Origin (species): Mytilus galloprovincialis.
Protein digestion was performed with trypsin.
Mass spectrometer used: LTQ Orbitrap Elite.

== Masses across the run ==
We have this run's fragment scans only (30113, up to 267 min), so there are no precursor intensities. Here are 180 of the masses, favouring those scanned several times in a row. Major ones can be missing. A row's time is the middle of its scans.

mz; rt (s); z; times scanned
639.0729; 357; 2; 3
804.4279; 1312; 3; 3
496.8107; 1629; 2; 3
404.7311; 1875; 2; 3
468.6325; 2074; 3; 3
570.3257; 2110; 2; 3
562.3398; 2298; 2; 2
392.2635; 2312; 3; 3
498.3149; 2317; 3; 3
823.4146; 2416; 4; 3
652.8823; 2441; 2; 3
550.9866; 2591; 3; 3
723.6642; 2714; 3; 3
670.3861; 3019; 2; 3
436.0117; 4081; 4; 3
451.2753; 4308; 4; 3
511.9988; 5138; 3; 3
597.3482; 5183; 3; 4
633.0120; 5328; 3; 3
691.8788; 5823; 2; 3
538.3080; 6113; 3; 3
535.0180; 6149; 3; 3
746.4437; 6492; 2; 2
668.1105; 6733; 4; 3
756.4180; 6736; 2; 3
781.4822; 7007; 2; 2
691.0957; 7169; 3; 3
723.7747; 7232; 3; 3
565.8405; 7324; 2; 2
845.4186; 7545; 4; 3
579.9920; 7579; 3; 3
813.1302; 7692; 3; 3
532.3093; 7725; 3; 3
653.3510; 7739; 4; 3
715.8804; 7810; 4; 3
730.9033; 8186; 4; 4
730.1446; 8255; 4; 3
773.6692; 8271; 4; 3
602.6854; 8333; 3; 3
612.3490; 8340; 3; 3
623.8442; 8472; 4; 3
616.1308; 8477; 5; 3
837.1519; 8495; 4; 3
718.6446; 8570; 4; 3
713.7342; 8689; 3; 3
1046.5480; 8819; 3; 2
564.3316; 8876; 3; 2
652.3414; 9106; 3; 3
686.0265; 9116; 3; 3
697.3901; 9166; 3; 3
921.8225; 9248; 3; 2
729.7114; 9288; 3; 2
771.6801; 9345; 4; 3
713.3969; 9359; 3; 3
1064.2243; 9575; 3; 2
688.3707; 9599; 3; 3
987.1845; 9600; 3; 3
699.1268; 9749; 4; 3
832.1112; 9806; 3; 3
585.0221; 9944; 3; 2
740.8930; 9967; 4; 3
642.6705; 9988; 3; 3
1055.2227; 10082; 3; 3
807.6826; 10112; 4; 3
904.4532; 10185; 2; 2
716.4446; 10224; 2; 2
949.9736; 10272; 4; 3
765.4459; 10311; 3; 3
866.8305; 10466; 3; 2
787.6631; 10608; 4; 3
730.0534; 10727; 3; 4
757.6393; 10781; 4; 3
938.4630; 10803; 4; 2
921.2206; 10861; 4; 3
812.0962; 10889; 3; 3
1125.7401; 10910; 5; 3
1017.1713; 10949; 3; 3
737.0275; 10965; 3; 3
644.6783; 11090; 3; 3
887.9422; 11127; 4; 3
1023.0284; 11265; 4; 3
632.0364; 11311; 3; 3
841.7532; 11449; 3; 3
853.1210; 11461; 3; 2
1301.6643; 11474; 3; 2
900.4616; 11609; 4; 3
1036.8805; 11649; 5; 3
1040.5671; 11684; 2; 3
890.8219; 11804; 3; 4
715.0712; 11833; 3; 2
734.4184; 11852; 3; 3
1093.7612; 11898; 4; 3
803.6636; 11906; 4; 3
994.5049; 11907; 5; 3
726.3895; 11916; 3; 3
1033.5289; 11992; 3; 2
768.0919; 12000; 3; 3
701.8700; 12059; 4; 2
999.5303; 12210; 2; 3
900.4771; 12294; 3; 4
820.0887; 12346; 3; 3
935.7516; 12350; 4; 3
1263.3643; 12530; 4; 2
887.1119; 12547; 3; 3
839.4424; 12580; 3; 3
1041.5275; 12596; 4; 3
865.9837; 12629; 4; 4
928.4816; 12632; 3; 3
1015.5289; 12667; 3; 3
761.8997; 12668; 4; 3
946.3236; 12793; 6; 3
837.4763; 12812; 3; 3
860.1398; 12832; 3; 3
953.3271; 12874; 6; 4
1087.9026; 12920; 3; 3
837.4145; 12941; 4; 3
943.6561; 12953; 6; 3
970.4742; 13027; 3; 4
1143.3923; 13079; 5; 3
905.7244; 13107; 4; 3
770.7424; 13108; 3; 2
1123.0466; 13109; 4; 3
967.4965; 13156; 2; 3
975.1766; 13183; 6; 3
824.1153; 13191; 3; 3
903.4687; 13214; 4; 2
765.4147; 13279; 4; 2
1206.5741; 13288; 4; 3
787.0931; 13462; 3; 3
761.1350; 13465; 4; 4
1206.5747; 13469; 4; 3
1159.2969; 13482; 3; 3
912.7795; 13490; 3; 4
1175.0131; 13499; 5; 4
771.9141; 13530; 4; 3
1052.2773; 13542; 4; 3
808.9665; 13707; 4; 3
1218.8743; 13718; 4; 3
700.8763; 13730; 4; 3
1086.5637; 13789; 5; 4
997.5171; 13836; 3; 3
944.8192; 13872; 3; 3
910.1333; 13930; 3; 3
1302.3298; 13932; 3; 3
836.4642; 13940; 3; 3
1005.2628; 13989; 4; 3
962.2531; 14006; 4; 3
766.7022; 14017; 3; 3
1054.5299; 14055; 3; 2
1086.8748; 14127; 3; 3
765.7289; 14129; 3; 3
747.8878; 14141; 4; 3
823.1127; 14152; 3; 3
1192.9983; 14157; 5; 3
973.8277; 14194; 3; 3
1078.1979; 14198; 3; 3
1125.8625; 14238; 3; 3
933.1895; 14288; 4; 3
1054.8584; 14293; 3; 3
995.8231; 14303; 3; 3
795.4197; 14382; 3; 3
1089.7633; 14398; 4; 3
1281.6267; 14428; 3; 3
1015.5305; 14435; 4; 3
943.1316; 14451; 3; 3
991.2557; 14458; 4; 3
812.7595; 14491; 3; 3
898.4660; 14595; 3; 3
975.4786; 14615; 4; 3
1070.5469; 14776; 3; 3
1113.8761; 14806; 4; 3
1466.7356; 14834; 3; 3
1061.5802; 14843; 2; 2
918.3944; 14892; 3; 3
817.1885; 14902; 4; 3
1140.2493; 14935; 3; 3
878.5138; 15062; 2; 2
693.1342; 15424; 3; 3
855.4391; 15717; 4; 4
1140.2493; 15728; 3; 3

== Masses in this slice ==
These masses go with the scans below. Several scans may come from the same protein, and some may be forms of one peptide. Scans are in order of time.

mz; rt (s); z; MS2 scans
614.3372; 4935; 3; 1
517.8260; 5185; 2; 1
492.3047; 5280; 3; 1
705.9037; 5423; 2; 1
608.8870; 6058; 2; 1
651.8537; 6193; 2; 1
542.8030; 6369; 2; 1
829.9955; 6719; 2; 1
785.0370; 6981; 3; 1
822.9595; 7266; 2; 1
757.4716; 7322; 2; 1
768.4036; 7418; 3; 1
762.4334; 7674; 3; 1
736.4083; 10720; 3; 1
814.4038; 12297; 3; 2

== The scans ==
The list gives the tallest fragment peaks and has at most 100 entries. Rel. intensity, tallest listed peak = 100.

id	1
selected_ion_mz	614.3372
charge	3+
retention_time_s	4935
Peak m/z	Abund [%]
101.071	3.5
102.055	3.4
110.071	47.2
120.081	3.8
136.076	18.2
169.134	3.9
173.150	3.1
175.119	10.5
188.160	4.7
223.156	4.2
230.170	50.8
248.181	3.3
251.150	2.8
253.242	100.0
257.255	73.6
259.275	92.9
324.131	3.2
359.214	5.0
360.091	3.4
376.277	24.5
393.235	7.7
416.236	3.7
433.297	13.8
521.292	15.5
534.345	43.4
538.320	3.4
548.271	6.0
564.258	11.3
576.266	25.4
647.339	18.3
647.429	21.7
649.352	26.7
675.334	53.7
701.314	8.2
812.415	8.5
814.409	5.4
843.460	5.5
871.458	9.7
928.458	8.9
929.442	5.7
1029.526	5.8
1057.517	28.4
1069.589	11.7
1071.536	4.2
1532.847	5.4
Interpretation: [TMT6plex]-EGC[Carbamidomethyl]VPVGEHITGK[TMT6plex] 99%
Protein: Uncharacterized protein (MGAL_10B062649, A0A8B6FMG5)
Annotation: 675.334 (b(4)) | 230.170 (whole tag) | 110.071 (imm. H) | 534.345 (y(3)) | 1057.517 (b(8)) | 576.266 (b(3)) | 376.277 (y(1)) | 647.429 (y(4)) | 647.339 (a(4)) | 433.297 (y(2)) | 871.458 (b(6)) | 548.271 (a(3)) | 1029.526 (a(8)) | 843.460 (a(6)) | 359.214 (b(1)) | 416.236 (b(2)) | 102.055 (imm. E) | 324.131 (GEH internal)

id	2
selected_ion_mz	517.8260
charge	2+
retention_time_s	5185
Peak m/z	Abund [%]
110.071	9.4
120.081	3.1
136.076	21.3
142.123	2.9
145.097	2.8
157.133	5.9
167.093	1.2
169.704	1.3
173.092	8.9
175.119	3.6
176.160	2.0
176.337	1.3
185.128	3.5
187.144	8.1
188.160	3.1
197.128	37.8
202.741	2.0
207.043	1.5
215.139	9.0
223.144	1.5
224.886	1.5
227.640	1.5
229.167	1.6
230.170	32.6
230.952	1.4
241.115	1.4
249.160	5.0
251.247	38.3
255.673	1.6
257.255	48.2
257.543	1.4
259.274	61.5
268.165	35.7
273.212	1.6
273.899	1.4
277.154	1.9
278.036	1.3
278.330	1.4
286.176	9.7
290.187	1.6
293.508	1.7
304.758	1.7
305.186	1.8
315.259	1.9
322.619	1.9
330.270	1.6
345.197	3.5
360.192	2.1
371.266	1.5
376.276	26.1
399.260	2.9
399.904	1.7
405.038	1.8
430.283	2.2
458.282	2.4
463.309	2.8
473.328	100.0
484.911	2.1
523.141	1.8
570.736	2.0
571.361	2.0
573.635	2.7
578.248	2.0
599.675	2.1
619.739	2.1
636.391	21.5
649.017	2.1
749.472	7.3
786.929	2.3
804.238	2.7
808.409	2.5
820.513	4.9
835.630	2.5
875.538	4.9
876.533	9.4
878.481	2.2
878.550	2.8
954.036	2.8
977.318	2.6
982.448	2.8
Interpretation: LTALYPK[TMT6plex] 95%
Protein: phenylalanine 4-monooxygenase (MGAL_10B034355, A0A8B6G0G5)
Annotation: 473.328 (y(2)) | 197.128 (b(2)-18) | 268.165 (b(3)-18) | 230.170 (whole tag) | 376.276 (y(1)) | 636.391 (y(3)) | 136.076 (imm. Y) | 286.176 (b(3)) | 215.139 (b(2)) | 173.092 (TA internal) | 187.144 (a(2)) | 749.472 (y(4)) | 157.133 (AL-28 internal) | 249.160 (LY-28 internal) | 820.513 (y(5)) | 185.128 (AL internal) | 399.260 (b(4)) | 145.097 (TA-28 internal) | 277.154 (LY internal) | 371.266 (a(4))

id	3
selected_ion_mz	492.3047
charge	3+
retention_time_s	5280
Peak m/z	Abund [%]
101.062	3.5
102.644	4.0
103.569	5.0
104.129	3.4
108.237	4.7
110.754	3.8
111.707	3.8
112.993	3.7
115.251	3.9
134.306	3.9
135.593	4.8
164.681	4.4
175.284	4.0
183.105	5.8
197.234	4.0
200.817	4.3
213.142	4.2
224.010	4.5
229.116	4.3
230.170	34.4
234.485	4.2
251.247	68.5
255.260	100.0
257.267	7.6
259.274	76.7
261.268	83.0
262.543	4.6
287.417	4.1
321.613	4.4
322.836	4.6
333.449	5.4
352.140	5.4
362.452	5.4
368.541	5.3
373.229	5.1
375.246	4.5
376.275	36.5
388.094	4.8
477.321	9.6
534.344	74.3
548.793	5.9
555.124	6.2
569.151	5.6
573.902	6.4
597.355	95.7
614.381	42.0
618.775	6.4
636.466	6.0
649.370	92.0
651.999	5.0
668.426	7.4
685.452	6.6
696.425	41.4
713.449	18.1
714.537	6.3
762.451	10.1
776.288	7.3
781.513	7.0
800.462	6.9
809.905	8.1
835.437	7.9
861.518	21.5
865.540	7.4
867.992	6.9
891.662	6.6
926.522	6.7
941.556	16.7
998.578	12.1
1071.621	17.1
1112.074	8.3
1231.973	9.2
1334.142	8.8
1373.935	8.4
Interpretation: [TMT6plex]-RIDVIDGTK[TMT6plex] 99%
Protein: phenylalanine 4-monooxygenase (MGAL_10B034355, A0A8B6G0G5)
Annotation: 597.355 (b(3)-17) | 649.370 (y(4)) | 534.344 (y(3)) | 614.381 (b(3)) | 696.425 (b(4)-17) | 376.275 (y(1)) | 230.170 (whole tag) | 861.518 (y(6)) | 713.449 (b(4)) | 1071.621 (y(8)-18) | 941.556 (b(6)) | 998.578 (b(7)) | 762.451 (y(5)) | 477.321 (y(2)) | 685.452 (a(4)) | 229.116 (ID internal)

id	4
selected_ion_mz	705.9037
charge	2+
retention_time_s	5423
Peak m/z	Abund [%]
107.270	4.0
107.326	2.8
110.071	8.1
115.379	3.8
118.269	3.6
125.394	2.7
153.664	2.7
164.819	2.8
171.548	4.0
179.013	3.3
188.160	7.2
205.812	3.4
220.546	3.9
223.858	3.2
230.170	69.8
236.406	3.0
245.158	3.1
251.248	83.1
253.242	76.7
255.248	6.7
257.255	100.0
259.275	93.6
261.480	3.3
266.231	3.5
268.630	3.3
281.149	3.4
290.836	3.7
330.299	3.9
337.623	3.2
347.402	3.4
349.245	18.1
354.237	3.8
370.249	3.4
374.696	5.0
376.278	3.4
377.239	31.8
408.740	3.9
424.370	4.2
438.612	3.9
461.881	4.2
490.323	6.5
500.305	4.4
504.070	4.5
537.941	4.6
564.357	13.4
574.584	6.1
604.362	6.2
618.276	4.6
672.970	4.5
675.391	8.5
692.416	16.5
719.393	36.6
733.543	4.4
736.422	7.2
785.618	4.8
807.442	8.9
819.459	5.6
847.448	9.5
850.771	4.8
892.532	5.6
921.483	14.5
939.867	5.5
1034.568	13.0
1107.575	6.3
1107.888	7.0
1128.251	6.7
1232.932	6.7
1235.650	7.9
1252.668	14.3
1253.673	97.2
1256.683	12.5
Interpretation: [TMT6plex]-FINDQTSK[TMT6plex] 99%
Protein: Citrate transport protein (MGAL_10B017470, A0A8B6GQ82)
Annotation: 230.170 (whole tag) | 719.393 (b(4)) | 377.239 (b(1)) | 349.245 (a(1)) | 692.416 (y(4)) | 921.483 (y(6)) | 564.357 (y(3)) | 1034.568 (y(7)) | 847.448 (b(5)) | 807.442 (y(5)) | 675.391 (y(4)-17) | 490.323 (b(2)) | 604.362 (b(3)) | 819.459 (a(5)) | 376.278 (y(1))

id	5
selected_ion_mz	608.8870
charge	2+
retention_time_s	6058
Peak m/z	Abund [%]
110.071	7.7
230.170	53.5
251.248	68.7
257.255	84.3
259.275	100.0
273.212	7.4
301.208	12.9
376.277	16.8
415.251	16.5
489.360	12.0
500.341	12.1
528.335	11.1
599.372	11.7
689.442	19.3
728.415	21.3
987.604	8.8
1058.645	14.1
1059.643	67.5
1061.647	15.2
Interpretation: [TMT6plex]-ANIAELK[TMT6plex] 75%; [TMT6plex]-ANLAEIK[TMT6plex] 25%
Protein: Uncharacterized protein (MGAL_10B091645, A0A8B6GPV5)
Annotation, taking the likeliest candidate: 230.170 (whole tag) | 728.415 (b(5)) | 689.442 (y(4)) | 376.277 (y(1)) | 415.251 (b(2)) | 301.208 (b(1)) | 500.341 (a(3)) | 489.360 (y(2)) | 599.372 (b(4)) | 528.335 (b(3)) | 273.212 (a(1))

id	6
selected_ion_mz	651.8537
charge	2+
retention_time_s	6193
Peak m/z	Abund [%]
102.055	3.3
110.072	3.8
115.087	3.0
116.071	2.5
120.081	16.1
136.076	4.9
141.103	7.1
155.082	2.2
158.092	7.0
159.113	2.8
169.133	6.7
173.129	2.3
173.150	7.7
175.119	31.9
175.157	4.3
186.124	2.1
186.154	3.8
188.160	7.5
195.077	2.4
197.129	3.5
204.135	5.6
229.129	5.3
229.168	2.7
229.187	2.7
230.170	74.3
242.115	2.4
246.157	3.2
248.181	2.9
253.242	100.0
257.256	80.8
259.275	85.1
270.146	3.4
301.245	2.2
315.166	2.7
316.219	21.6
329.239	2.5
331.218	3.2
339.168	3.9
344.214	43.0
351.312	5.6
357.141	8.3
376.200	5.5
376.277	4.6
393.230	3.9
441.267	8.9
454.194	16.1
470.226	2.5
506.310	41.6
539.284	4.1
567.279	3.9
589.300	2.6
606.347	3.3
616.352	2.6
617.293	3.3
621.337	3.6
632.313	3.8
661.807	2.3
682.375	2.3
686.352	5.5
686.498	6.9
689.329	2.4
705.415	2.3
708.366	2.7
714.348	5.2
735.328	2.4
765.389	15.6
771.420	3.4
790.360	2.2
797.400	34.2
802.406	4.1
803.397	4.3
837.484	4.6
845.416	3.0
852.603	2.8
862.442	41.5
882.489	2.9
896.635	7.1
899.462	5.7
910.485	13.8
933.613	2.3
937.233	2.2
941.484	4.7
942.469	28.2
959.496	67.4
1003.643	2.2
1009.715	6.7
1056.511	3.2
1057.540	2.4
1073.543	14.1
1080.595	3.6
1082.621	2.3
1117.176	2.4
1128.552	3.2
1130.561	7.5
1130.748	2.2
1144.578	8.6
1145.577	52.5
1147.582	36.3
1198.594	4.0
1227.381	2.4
Interpretation: [TMT6plex]-NPPGSDLFAR 99%
Protein: Peroxidase (MGAL_10B059459, A0A8B6GSJ9)
Annotation: 230.170 (whole tag) | 959.496 (y(9)) | 344.214 (b(1)) | 506.310 (y(4)) | 862.442 (y(8)) | 797.400 (b(6)) | 175.119 (y(1)) | 942.469 (y(9)-17) | 316.219 (a(1)) | 454.194 (PPGSD internal) | 120.081 (imm. F) | 765.389 (y(7)) | 910.485 (b(7)) | 441.267 (b(2)) | 357.141 (PGSD internal) | 158.092 (y(1)-17) | 376.200 (y(3)-17) | 229.129 (y(2)-17) | 941.484 (y(9)-18) | 339.168 (PPGS internal) | 567.279 (PPGSDL internal) | 621.337 (y(5)) | 617.293 (PGSDLF internal) | 246.157 (y(2)) | 845.416 (y(8)-17) | 882.489 (a(7)) | 708.366 (y(6)) | 470.226 (PGSDL internal) | 242.115 (PGS internal) | 682.375 (b(5))

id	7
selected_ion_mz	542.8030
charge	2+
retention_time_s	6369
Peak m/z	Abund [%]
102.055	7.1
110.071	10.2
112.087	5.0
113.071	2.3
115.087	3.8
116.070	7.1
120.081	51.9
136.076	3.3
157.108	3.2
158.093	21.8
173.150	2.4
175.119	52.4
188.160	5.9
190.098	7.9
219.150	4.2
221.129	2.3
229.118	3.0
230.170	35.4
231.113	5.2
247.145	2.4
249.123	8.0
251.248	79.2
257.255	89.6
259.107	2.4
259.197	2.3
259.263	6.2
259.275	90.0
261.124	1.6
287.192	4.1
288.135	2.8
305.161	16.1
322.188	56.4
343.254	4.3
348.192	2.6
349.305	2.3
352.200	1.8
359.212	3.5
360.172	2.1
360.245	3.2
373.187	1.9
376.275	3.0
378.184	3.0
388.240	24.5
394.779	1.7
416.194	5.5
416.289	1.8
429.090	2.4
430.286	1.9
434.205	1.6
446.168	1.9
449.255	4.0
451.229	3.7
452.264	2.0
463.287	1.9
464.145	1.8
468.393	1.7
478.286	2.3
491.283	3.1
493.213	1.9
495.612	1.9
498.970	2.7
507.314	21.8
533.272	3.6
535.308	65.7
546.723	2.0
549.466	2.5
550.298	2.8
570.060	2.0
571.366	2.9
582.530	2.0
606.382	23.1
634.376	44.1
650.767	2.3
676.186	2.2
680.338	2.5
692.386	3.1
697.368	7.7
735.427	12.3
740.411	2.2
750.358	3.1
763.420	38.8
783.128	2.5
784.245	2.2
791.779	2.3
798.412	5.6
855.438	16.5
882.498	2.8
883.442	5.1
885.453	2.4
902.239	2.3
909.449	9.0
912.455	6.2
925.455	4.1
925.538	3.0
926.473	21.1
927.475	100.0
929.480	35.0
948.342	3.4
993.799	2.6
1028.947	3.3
Interpretation: [TMT6plex]-GTFVEFR 99%
Protein: Phosphomannomutase (MGAL_10B014054, A0A8B6DHY4)
Annotation: 535.308 (b(3)) | 322.188 (y(2)) | 175.119 (y(1)) | 120.081 (imm. F) | 634.376 (b(4)) | 763.420 (b(5)) | 230.170 (whole tag) | 388.240 (b(2)) | 606.382 (a(4)) | 507.314 (a(3)) | 158.093 (y(1)-17) | 305.161 (y(2)-17) | 735.427 (a(5)) | 697.368 (y(5)) | 102.055 (imm. E) | 798.412 (y(6)) | 112.087 (imm. R-17) | 287.192 (b(1)) | 451.229 (y(3)) | 533.272 (y(4)-17) | 360.245 (a(2)) | 157.108 (y(1)-18) | 550.298 (y(4)) | 348.192 (TFV internal) | 680.338 (y(5)-17) | 259.197 (a(1)) | 434.205 (y(3)-17)

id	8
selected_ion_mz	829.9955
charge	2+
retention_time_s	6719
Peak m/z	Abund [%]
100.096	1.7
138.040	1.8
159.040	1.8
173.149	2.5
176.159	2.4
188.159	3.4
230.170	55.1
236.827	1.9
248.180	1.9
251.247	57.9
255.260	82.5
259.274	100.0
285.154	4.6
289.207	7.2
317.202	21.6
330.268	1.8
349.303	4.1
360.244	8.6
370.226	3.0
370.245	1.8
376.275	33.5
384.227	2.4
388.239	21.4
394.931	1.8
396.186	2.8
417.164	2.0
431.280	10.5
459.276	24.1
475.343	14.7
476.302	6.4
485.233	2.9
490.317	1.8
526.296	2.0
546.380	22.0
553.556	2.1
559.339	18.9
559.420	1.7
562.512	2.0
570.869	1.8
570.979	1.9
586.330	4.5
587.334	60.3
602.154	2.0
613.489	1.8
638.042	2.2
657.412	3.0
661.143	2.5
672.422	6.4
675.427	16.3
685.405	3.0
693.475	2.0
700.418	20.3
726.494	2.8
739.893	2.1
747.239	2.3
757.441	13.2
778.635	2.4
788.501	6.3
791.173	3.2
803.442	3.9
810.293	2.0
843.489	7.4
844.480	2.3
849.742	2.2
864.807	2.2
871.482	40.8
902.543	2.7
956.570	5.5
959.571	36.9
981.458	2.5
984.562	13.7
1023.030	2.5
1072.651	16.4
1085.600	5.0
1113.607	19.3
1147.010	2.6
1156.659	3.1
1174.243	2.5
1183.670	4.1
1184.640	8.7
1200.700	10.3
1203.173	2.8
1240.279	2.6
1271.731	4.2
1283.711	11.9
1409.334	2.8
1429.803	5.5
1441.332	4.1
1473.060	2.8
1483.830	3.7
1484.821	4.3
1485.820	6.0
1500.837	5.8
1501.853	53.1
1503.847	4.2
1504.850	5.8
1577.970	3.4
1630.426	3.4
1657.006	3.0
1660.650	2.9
Interpretation: [TMT6plex]-SAAQIGNIEAVK[TMT6plex] 99%
Protein: phenylalanine 4-monooxygenase (MGAL_10B034355, A0A8B6G0G5)
Annotation: 587.334 (b(4)) | 230.170 (whole tag) | 871.482 (b(7)) | 959.571 (y(7)) | 376.275 (y(1)) | 459.276 (b(3)) | 546.380 (y(3)) | 317.202 (b(1)) | 388.239 (b(2)) | 700.418 (b(5)) | 1113.607 (b(9)) | 559.339 (a(4)) | 1072.651 (y(8)) | 675.427 (y(4)) | 475.343 (y(2)) | 984.562 (b(8)) | 757.441 (b(6)) | 1283.711 (b(11)) | 431.280 (a(3)) | 1184.640 (b(10)) | 360.244 (a(2)) | 843.489 (a(7)) | 289.207 (a(1)) | 672.422 (a(5)) | 788.501 (y(5)) | 956.570 (a(8)) | 285.154 (IGN internal) | 657.412 (y(4)-18) | 370.226 (b(2)-18) | 902.543 (y(6))

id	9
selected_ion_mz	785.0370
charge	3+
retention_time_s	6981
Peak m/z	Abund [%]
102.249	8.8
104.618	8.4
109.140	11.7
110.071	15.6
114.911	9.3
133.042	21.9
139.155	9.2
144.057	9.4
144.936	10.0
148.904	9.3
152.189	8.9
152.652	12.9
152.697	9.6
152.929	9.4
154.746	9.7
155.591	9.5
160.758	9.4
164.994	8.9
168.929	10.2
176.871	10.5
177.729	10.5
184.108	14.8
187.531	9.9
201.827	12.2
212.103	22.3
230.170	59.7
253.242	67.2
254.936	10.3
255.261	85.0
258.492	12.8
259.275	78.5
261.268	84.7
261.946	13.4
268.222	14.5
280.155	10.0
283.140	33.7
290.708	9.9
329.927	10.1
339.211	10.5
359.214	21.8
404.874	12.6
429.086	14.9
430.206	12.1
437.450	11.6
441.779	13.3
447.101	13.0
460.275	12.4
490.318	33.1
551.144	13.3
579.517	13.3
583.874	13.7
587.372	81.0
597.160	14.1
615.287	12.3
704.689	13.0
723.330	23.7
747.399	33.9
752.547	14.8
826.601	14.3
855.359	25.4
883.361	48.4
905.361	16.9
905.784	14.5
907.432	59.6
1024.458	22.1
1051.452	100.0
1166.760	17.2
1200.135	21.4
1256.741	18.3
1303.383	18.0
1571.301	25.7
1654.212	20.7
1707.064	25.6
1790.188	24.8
Interpretation: [TMT6plex]-EFGC[Carbamidomethyl]C[Carbamidomethyl]PAPNAIC[Carbamidomethyl]C[Carbamidomethyl]PGGK[TMT6plex] 99%
Protein: Granulins domain-containing protein (MGAL_10B073416, A0A8B6EV71)
Annotation: 1051.452 (b(7)) | 587.372 (y(4)) | 230.170 (whole tag) | 907.432 (y(6)) | 883.361 (b(5)) | 747.399 (y(5)) | 283.140 (APN internal) | 490.318 (y(3)) | 723.330 (b(4)) | 212.103 (PGG internal) | 133.042 (imm. C(cam)) | 359.214 (b(1))

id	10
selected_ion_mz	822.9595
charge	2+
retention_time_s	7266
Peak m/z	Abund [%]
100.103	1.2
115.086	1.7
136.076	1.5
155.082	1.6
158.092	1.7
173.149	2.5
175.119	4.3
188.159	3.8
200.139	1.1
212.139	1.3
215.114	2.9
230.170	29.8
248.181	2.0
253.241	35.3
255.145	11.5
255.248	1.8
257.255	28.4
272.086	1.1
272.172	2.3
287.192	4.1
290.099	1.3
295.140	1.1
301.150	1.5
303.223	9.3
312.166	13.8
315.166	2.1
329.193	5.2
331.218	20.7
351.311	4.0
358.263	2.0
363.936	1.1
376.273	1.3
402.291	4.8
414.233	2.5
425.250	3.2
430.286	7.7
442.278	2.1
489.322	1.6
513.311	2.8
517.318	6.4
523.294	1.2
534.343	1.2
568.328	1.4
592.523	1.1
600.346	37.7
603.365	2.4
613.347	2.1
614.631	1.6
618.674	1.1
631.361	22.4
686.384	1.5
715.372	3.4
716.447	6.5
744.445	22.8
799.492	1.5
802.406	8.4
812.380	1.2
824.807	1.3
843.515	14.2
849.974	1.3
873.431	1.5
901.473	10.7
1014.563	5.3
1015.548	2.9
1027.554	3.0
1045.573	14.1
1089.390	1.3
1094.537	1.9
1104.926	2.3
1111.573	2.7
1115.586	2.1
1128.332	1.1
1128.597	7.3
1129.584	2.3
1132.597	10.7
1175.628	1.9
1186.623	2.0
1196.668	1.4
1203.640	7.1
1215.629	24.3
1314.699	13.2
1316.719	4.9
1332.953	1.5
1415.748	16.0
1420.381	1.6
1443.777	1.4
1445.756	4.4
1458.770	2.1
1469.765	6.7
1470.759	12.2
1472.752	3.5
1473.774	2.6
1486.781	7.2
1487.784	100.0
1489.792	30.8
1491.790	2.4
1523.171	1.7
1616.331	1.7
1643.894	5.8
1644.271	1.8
Interpretation: [TMT6plex]-TVSNLVSDSALGPR 99%
Protein: Peroxidase (MGAL_10B059459, A0A8B6GSJ9)
Annotation: 600.346 (y(6)) | 230.170 (whole tag) | 1215.629 (y(12)) | 744.445 (b(5)) | 631.361 (b(4)) | 331.218 (b(1)) | 843.515 (b(6)) | 1045.573 (b(8)) | 312.166 (y(3)-17) | 1314.699 (y(13)) | 255.145 (y(2)-17) | 1132.597 (b(9)) | 901.473 (y(9)) | 303.223 (a(1)) | 802.406 (y(8)) | 430.286 (b(2)) | 1128.597 (y(11)) | 1203.640 (b(10)) | 716.447 (a(5)) | 517.318 (b(3)) | 1014.563 (y(10)) | 329.193 (y(3)) | 1316.719 (b(11)) | 402.291 (a(2)) | 175.119 (y(1)) | 715.372 (y(7)) | 425.250 (y(4)-17) | 1027.554 (b(8)-18) | 513.311 (y(5)) | 1111.573 (y(11)-17) | 414.233 (VSNL internal) | 603.365 (a(4)) | 272.172 (y(2)) | 315.166 (SNL internal) | 1115.586 (b(9)-17) | 613.347 (b(4)-18) | 442.278 (y(4)) | 1186.623 (b(10)-17) | 158.092 (y(1)-17) | 155.082 (GP internal) | 489.322 (a(3)) | 301.150 (VSN internal) | 290.099 (SDS internal) | 272.086 (SDS-18 internal)

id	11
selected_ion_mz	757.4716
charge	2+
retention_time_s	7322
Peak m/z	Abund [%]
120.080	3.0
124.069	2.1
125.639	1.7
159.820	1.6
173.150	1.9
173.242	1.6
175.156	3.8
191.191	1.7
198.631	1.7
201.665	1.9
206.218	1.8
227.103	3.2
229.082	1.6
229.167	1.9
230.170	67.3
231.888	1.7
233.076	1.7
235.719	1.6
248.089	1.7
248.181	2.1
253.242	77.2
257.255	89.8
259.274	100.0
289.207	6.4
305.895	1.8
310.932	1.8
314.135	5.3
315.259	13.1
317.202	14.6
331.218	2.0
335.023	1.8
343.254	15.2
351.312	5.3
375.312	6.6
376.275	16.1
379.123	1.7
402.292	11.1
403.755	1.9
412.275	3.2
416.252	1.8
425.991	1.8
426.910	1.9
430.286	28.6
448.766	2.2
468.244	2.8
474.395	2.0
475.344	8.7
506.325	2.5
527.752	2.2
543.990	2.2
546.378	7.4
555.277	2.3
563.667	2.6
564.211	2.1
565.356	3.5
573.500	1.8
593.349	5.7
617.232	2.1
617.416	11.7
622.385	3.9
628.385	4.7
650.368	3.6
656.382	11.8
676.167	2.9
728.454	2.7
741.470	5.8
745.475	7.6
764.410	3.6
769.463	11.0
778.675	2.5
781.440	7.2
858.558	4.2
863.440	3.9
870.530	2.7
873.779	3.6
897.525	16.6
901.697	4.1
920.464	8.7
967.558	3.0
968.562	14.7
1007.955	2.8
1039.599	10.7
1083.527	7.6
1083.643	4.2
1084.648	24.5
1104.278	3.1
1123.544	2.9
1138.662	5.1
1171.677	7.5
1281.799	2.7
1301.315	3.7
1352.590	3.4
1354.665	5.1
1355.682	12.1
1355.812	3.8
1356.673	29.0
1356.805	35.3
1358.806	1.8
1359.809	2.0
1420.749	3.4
Interpretation: [TMT6plex]-LSPELQAAVK[TMT6plex] 99%
Protein: Importin-5 (MGAL_10B032382, A0A8B6ET20)
Annotation: 230.170 (whole tag) | 430.286 (b(2)) | 1084.648 (y(8)) | 897.525 (b(6)) | 376.275 (y(1)) | 343.254 (b(1)) | 968.562 (b(7)) | 315.259 (a(1)) | 656.382 (b(4)) | 617.416 (y(4)) | 402.292 (a(2)) | 769.463 (b(5)) | 1039.599 (b(8)) | 475.344 (y(2)) | 745.475 (y(5)) | 1171.677 (y(9)) | 546.378 (y(3)) | 741.470 (a(5)) | 314.135 (SPE internal) | 1138.662 (b(9)) | 628.385 (a(4)) | 858.558 (y(6)) | 412.275 (b(2)-18) | 468.244 (PELQ internal) | 728.454 (y(5)-17)

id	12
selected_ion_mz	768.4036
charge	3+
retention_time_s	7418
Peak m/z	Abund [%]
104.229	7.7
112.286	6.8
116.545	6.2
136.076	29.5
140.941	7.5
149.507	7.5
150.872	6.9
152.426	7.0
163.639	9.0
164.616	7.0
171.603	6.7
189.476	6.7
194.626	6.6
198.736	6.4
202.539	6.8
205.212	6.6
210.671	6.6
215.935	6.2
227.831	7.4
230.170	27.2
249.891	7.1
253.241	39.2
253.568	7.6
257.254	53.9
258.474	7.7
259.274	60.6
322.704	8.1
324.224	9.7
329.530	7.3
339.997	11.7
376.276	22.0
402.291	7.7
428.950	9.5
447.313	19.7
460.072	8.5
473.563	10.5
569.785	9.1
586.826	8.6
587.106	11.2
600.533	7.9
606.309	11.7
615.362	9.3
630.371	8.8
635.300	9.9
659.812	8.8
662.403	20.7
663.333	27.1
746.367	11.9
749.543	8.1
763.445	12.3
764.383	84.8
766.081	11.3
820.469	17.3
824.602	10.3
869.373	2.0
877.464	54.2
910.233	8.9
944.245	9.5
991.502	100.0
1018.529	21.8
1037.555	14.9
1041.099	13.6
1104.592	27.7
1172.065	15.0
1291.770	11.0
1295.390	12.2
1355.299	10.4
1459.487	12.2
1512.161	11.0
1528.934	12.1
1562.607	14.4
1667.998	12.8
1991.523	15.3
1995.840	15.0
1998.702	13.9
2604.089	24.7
Interpretation: [TMT6plex]-GSTMGTLNIYSEGTNTAK[TMT6plex] 99%
Protein: Metalloendopeptidase (MGAL_10B089820, A0A8B6E910)
Annotation: 991.502 (b(8)) | 764.383 (b(6)) | 877.464 (b(7)) | 136.076 (imm. Y) | 1104.592 (b(9)) | 230.170 (whole tag) | 663.333 (b(5)) | 376.276 (y(1)) | 1018.529 (y(8)-18) | 662.403 (y(4)) | 447.313 (y(2)) | 820.469 (y(6)) | 763.445 (y(5)) | 746.367 (b(6)-18) | 606.309 (b(4)) | 322.704 (y(4)-18^2+)

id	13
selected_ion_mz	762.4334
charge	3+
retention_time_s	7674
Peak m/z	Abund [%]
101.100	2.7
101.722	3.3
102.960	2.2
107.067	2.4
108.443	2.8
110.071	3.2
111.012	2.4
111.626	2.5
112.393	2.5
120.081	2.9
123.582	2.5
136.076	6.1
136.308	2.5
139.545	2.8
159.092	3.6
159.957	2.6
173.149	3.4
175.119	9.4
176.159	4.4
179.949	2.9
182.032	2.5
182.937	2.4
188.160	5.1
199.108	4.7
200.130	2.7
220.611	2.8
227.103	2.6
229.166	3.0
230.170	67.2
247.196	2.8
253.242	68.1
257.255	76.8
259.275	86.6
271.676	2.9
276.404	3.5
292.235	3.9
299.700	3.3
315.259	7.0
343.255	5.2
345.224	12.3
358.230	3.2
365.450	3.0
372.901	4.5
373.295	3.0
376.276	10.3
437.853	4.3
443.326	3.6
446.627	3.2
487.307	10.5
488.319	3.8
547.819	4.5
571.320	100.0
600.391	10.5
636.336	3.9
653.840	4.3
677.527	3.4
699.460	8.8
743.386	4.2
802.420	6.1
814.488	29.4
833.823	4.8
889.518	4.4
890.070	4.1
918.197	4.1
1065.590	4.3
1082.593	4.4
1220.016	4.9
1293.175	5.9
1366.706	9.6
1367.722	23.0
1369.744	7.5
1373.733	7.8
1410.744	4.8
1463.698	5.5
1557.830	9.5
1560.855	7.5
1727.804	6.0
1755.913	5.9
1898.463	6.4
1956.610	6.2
Interpretation: [TMT6plex]-IGSLVDVNQSK[TMT6plex]DPEGLR 99%
Protein: Protein mago nashi (MGAL_10B044134, A0A8B6DB10)
Annotation: 571.320 (y(5)) | 230.170 (whole tag) | 814.488 (b(6)) | 345.224 (y(3)) | 600.391 (b(4)) | 487.307 (b(3)) | 175.119 (y(1)) | 699.460 (b(5)) | 315.259 (a(1)) | 343.255 (b(1))

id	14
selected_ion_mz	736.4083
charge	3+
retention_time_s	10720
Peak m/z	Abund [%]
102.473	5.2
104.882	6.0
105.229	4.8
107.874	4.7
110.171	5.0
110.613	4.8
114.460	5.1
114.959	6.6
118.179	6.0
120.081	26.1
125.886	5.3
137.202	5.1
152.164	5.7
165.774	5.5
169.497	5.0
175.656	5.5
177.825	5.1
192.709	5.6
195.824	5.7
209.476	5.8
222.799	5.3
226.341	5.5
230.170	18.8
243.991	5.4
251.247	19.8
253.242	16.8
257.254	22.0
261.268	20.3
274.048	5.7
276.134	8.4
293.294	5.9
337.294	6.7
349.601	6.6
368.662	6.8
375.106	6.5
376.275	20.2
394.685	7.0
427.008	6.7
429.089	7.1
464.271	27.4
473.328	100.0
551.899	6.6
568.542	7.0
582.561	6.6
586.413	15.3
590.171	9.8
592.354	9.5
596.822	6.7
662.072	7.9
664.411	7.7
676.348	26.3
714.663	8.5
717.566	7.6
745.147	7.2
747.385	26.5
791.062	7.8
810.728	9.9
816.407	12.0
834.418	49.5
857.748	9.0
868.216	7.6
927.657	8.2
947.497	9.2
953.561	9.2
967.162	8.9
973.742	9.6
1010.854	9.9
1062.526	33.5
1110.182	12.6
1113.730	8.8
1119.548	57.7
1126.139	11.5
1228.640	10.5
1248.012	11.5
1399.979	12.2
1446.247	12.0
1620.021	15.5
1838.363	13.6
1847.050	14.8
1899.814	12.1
Interpretation: [TMT6plex]-AYPDASLDGVFQQLPK[TMT6plex] 99%
Protein: Cilia- and flagella-associated protein 61 N-terminal domain-containing protein (MGAL_10B091724, A0A8B6H434)
Annotation: 473.328 (y(2)) | 1119.548 (b(9)) | 834.418 (b(6)) | 1062.526 (b(8)) | 464.271 (b(2)) | 747.385 (b(5)) | 676.348 (b(4)) | 120.081 (imm. F) | 376.275 (y(1)) | 230.170 (whole tag) | 586.413 (y(3)) | 816.407 (b(6)-18) | 947.497 (b(7)) | 276.134 (FQ internal)

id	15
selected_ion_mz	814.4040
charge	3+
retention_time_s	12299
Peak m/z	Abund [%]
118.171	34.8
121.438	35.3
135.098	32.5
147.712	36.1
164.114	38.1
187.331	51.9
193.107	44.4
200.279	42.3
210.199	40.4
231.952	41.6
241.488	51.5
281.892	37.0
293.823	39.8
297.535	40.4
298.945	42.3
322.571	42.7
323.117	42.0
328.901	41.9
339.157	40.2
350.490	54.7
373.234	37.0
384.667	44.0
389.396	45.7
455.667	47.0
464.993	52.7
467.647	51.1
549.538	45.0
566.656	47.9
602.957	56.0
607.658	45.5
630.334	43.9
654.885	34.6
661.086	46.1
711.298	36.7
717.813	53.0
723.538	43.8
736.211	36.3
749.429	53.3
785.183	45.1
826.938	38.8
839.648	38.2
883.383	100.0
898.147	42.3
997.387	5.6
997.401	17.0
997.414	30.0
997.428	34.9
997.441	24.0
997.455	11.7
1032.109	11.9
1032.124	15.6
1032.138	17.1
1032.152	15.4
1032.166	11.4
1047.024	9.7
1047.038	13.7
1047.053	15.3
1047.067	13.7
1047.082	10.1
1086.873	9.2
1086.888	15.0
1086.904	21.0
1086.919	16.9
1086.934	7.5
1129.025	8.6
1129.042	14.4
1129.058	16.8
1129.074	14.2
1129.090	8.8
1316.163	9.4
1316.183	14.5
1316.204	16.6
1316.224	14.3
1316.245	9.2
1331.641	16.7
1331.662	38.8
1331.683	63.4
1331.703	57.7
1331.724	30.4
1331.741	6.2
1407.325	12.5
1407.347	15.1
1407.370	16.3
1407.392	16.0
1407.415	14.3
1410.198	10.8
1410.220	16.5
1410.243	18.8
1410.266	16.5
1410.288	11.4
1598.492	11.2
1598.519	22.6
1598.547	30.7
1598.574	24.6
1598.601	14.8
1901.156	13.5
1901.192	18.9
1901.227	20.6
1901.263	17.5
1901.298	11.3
Interpretation: [TMT6plex]-C[Carbamidomethyl]GYSADNIPQLEDISNFLR 60%; none of these 40%
Protein: phenylalanine 4-monooxygenase (MGAL_10B034355, A0A8B6G0G5), if the peptide is right
Annotation: 883.383 (b(6)) | 1331.703 (y(11)) | 749.429 (y(6)) | 997.428 (b(7))

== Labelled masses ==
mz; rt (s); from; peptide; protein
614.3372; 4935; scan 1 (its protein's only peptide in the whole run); [TMT6plex]-EGC[Carbamidomethyl]VPVGEHITGK[TMT6plex]; Uncharacterized protein (A0A8B6FMG5) (rests on one peptide)
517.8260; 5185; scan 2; LTALYPK[TMT6plex]; phenylalanine 4-monooxygenase (A0A8B6G0G5)
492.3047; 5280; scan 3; [TMT6plex]-RIDVIDGTK[TMT6plex]; phenylalanine 4-monooxygenase (A0A8B6G0G5)
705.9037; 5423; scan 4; [TMT6plex]-FINDQTSK[TMT6plex]; Citrate transport protein (A0A8B6GQ82)
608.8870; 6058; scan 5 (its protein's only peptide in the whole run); [TMT6plex]-ANIAELK[TMT6plex] (I or L uncertain); Uncharacterized protein (A0A8B6GPV5) (rests on one peptide)
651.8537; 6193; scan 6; [TMT6plex]-NPPGSDLFAR; Peroxidase (A0A8B6GSJ9)
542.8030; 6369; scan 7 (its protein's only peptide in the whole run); [TMT6plex]-GTFVEFR; Phosphomannomutase (A0A8B6DHY4) (rests on one peptide)
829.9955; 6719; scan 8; [TMT6plex]-SAAQIGNIEAVK[TMT6plex]; phenylalanine 4-monooxygenase (A0A8B6G0G5)
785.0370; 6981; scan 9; [TMT6plex]-EFGC[Carbamidomethyl]C[Carbamidomethyl]PAPNAIC[Carbamidomethyl]C[Carbamidomethyl]PGGK[TMT6plex]; Granulins domain-containing protein (A0A8B6EV71)
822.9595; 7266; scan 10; [TMT6plex]-TVSNLVSDSALGPR; Peroxidase (A0A8B6GSJ9)
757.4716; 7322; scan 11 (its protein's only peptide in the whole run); [TMT6plex]-LSPELQAAVK[TMT6plex]; Importin-5 (A0A8B6ET20) (rests on one peptide)
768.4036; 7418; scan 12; [TMT6plex]-GSTMGTLNIYSEGTNTAK[TMT6plex]; Metalloendopeptidase (A0A8B6E910)
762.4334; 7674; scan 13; [TMT6plex]-IGSLVDVNQSK[TMT6plex]DPEGLR; Protein mago nashi (A0A8B6DB10)
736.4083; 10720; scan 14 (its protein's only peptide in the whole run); [TMT6plex]-AYPDASLDGVFQQLPK[TMT6plex]; Cilia- and flagella-associated protein 61 N-terminal domain-containing protein (A0A8B6H434) (rests on one peptide)
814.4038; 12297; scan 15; [TMT6plex]-C[Carbamidomethyl]GYSADNIPQLEDISNFLR (uncertain); phenylalanine 4-monooxygenase (A0A8B6G0G5), if the peptide is right

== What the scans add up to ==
- Scans 2, 3 and 8: 3 peptides of phenylalanine 4-monooxygenase (MGAL_10B034355, A0A8B6G0G5). These scans cover residues 9-20, 166-172 and 392-400 of its 428 residues. Scan 15 may belong here too.
- Scans 6 and 10: 2 peptides of Peroxidase (MGAL_10B059459, A0A8B6GSJ9). These scans cover residues 93-106 and 430-439 of its 611 residues.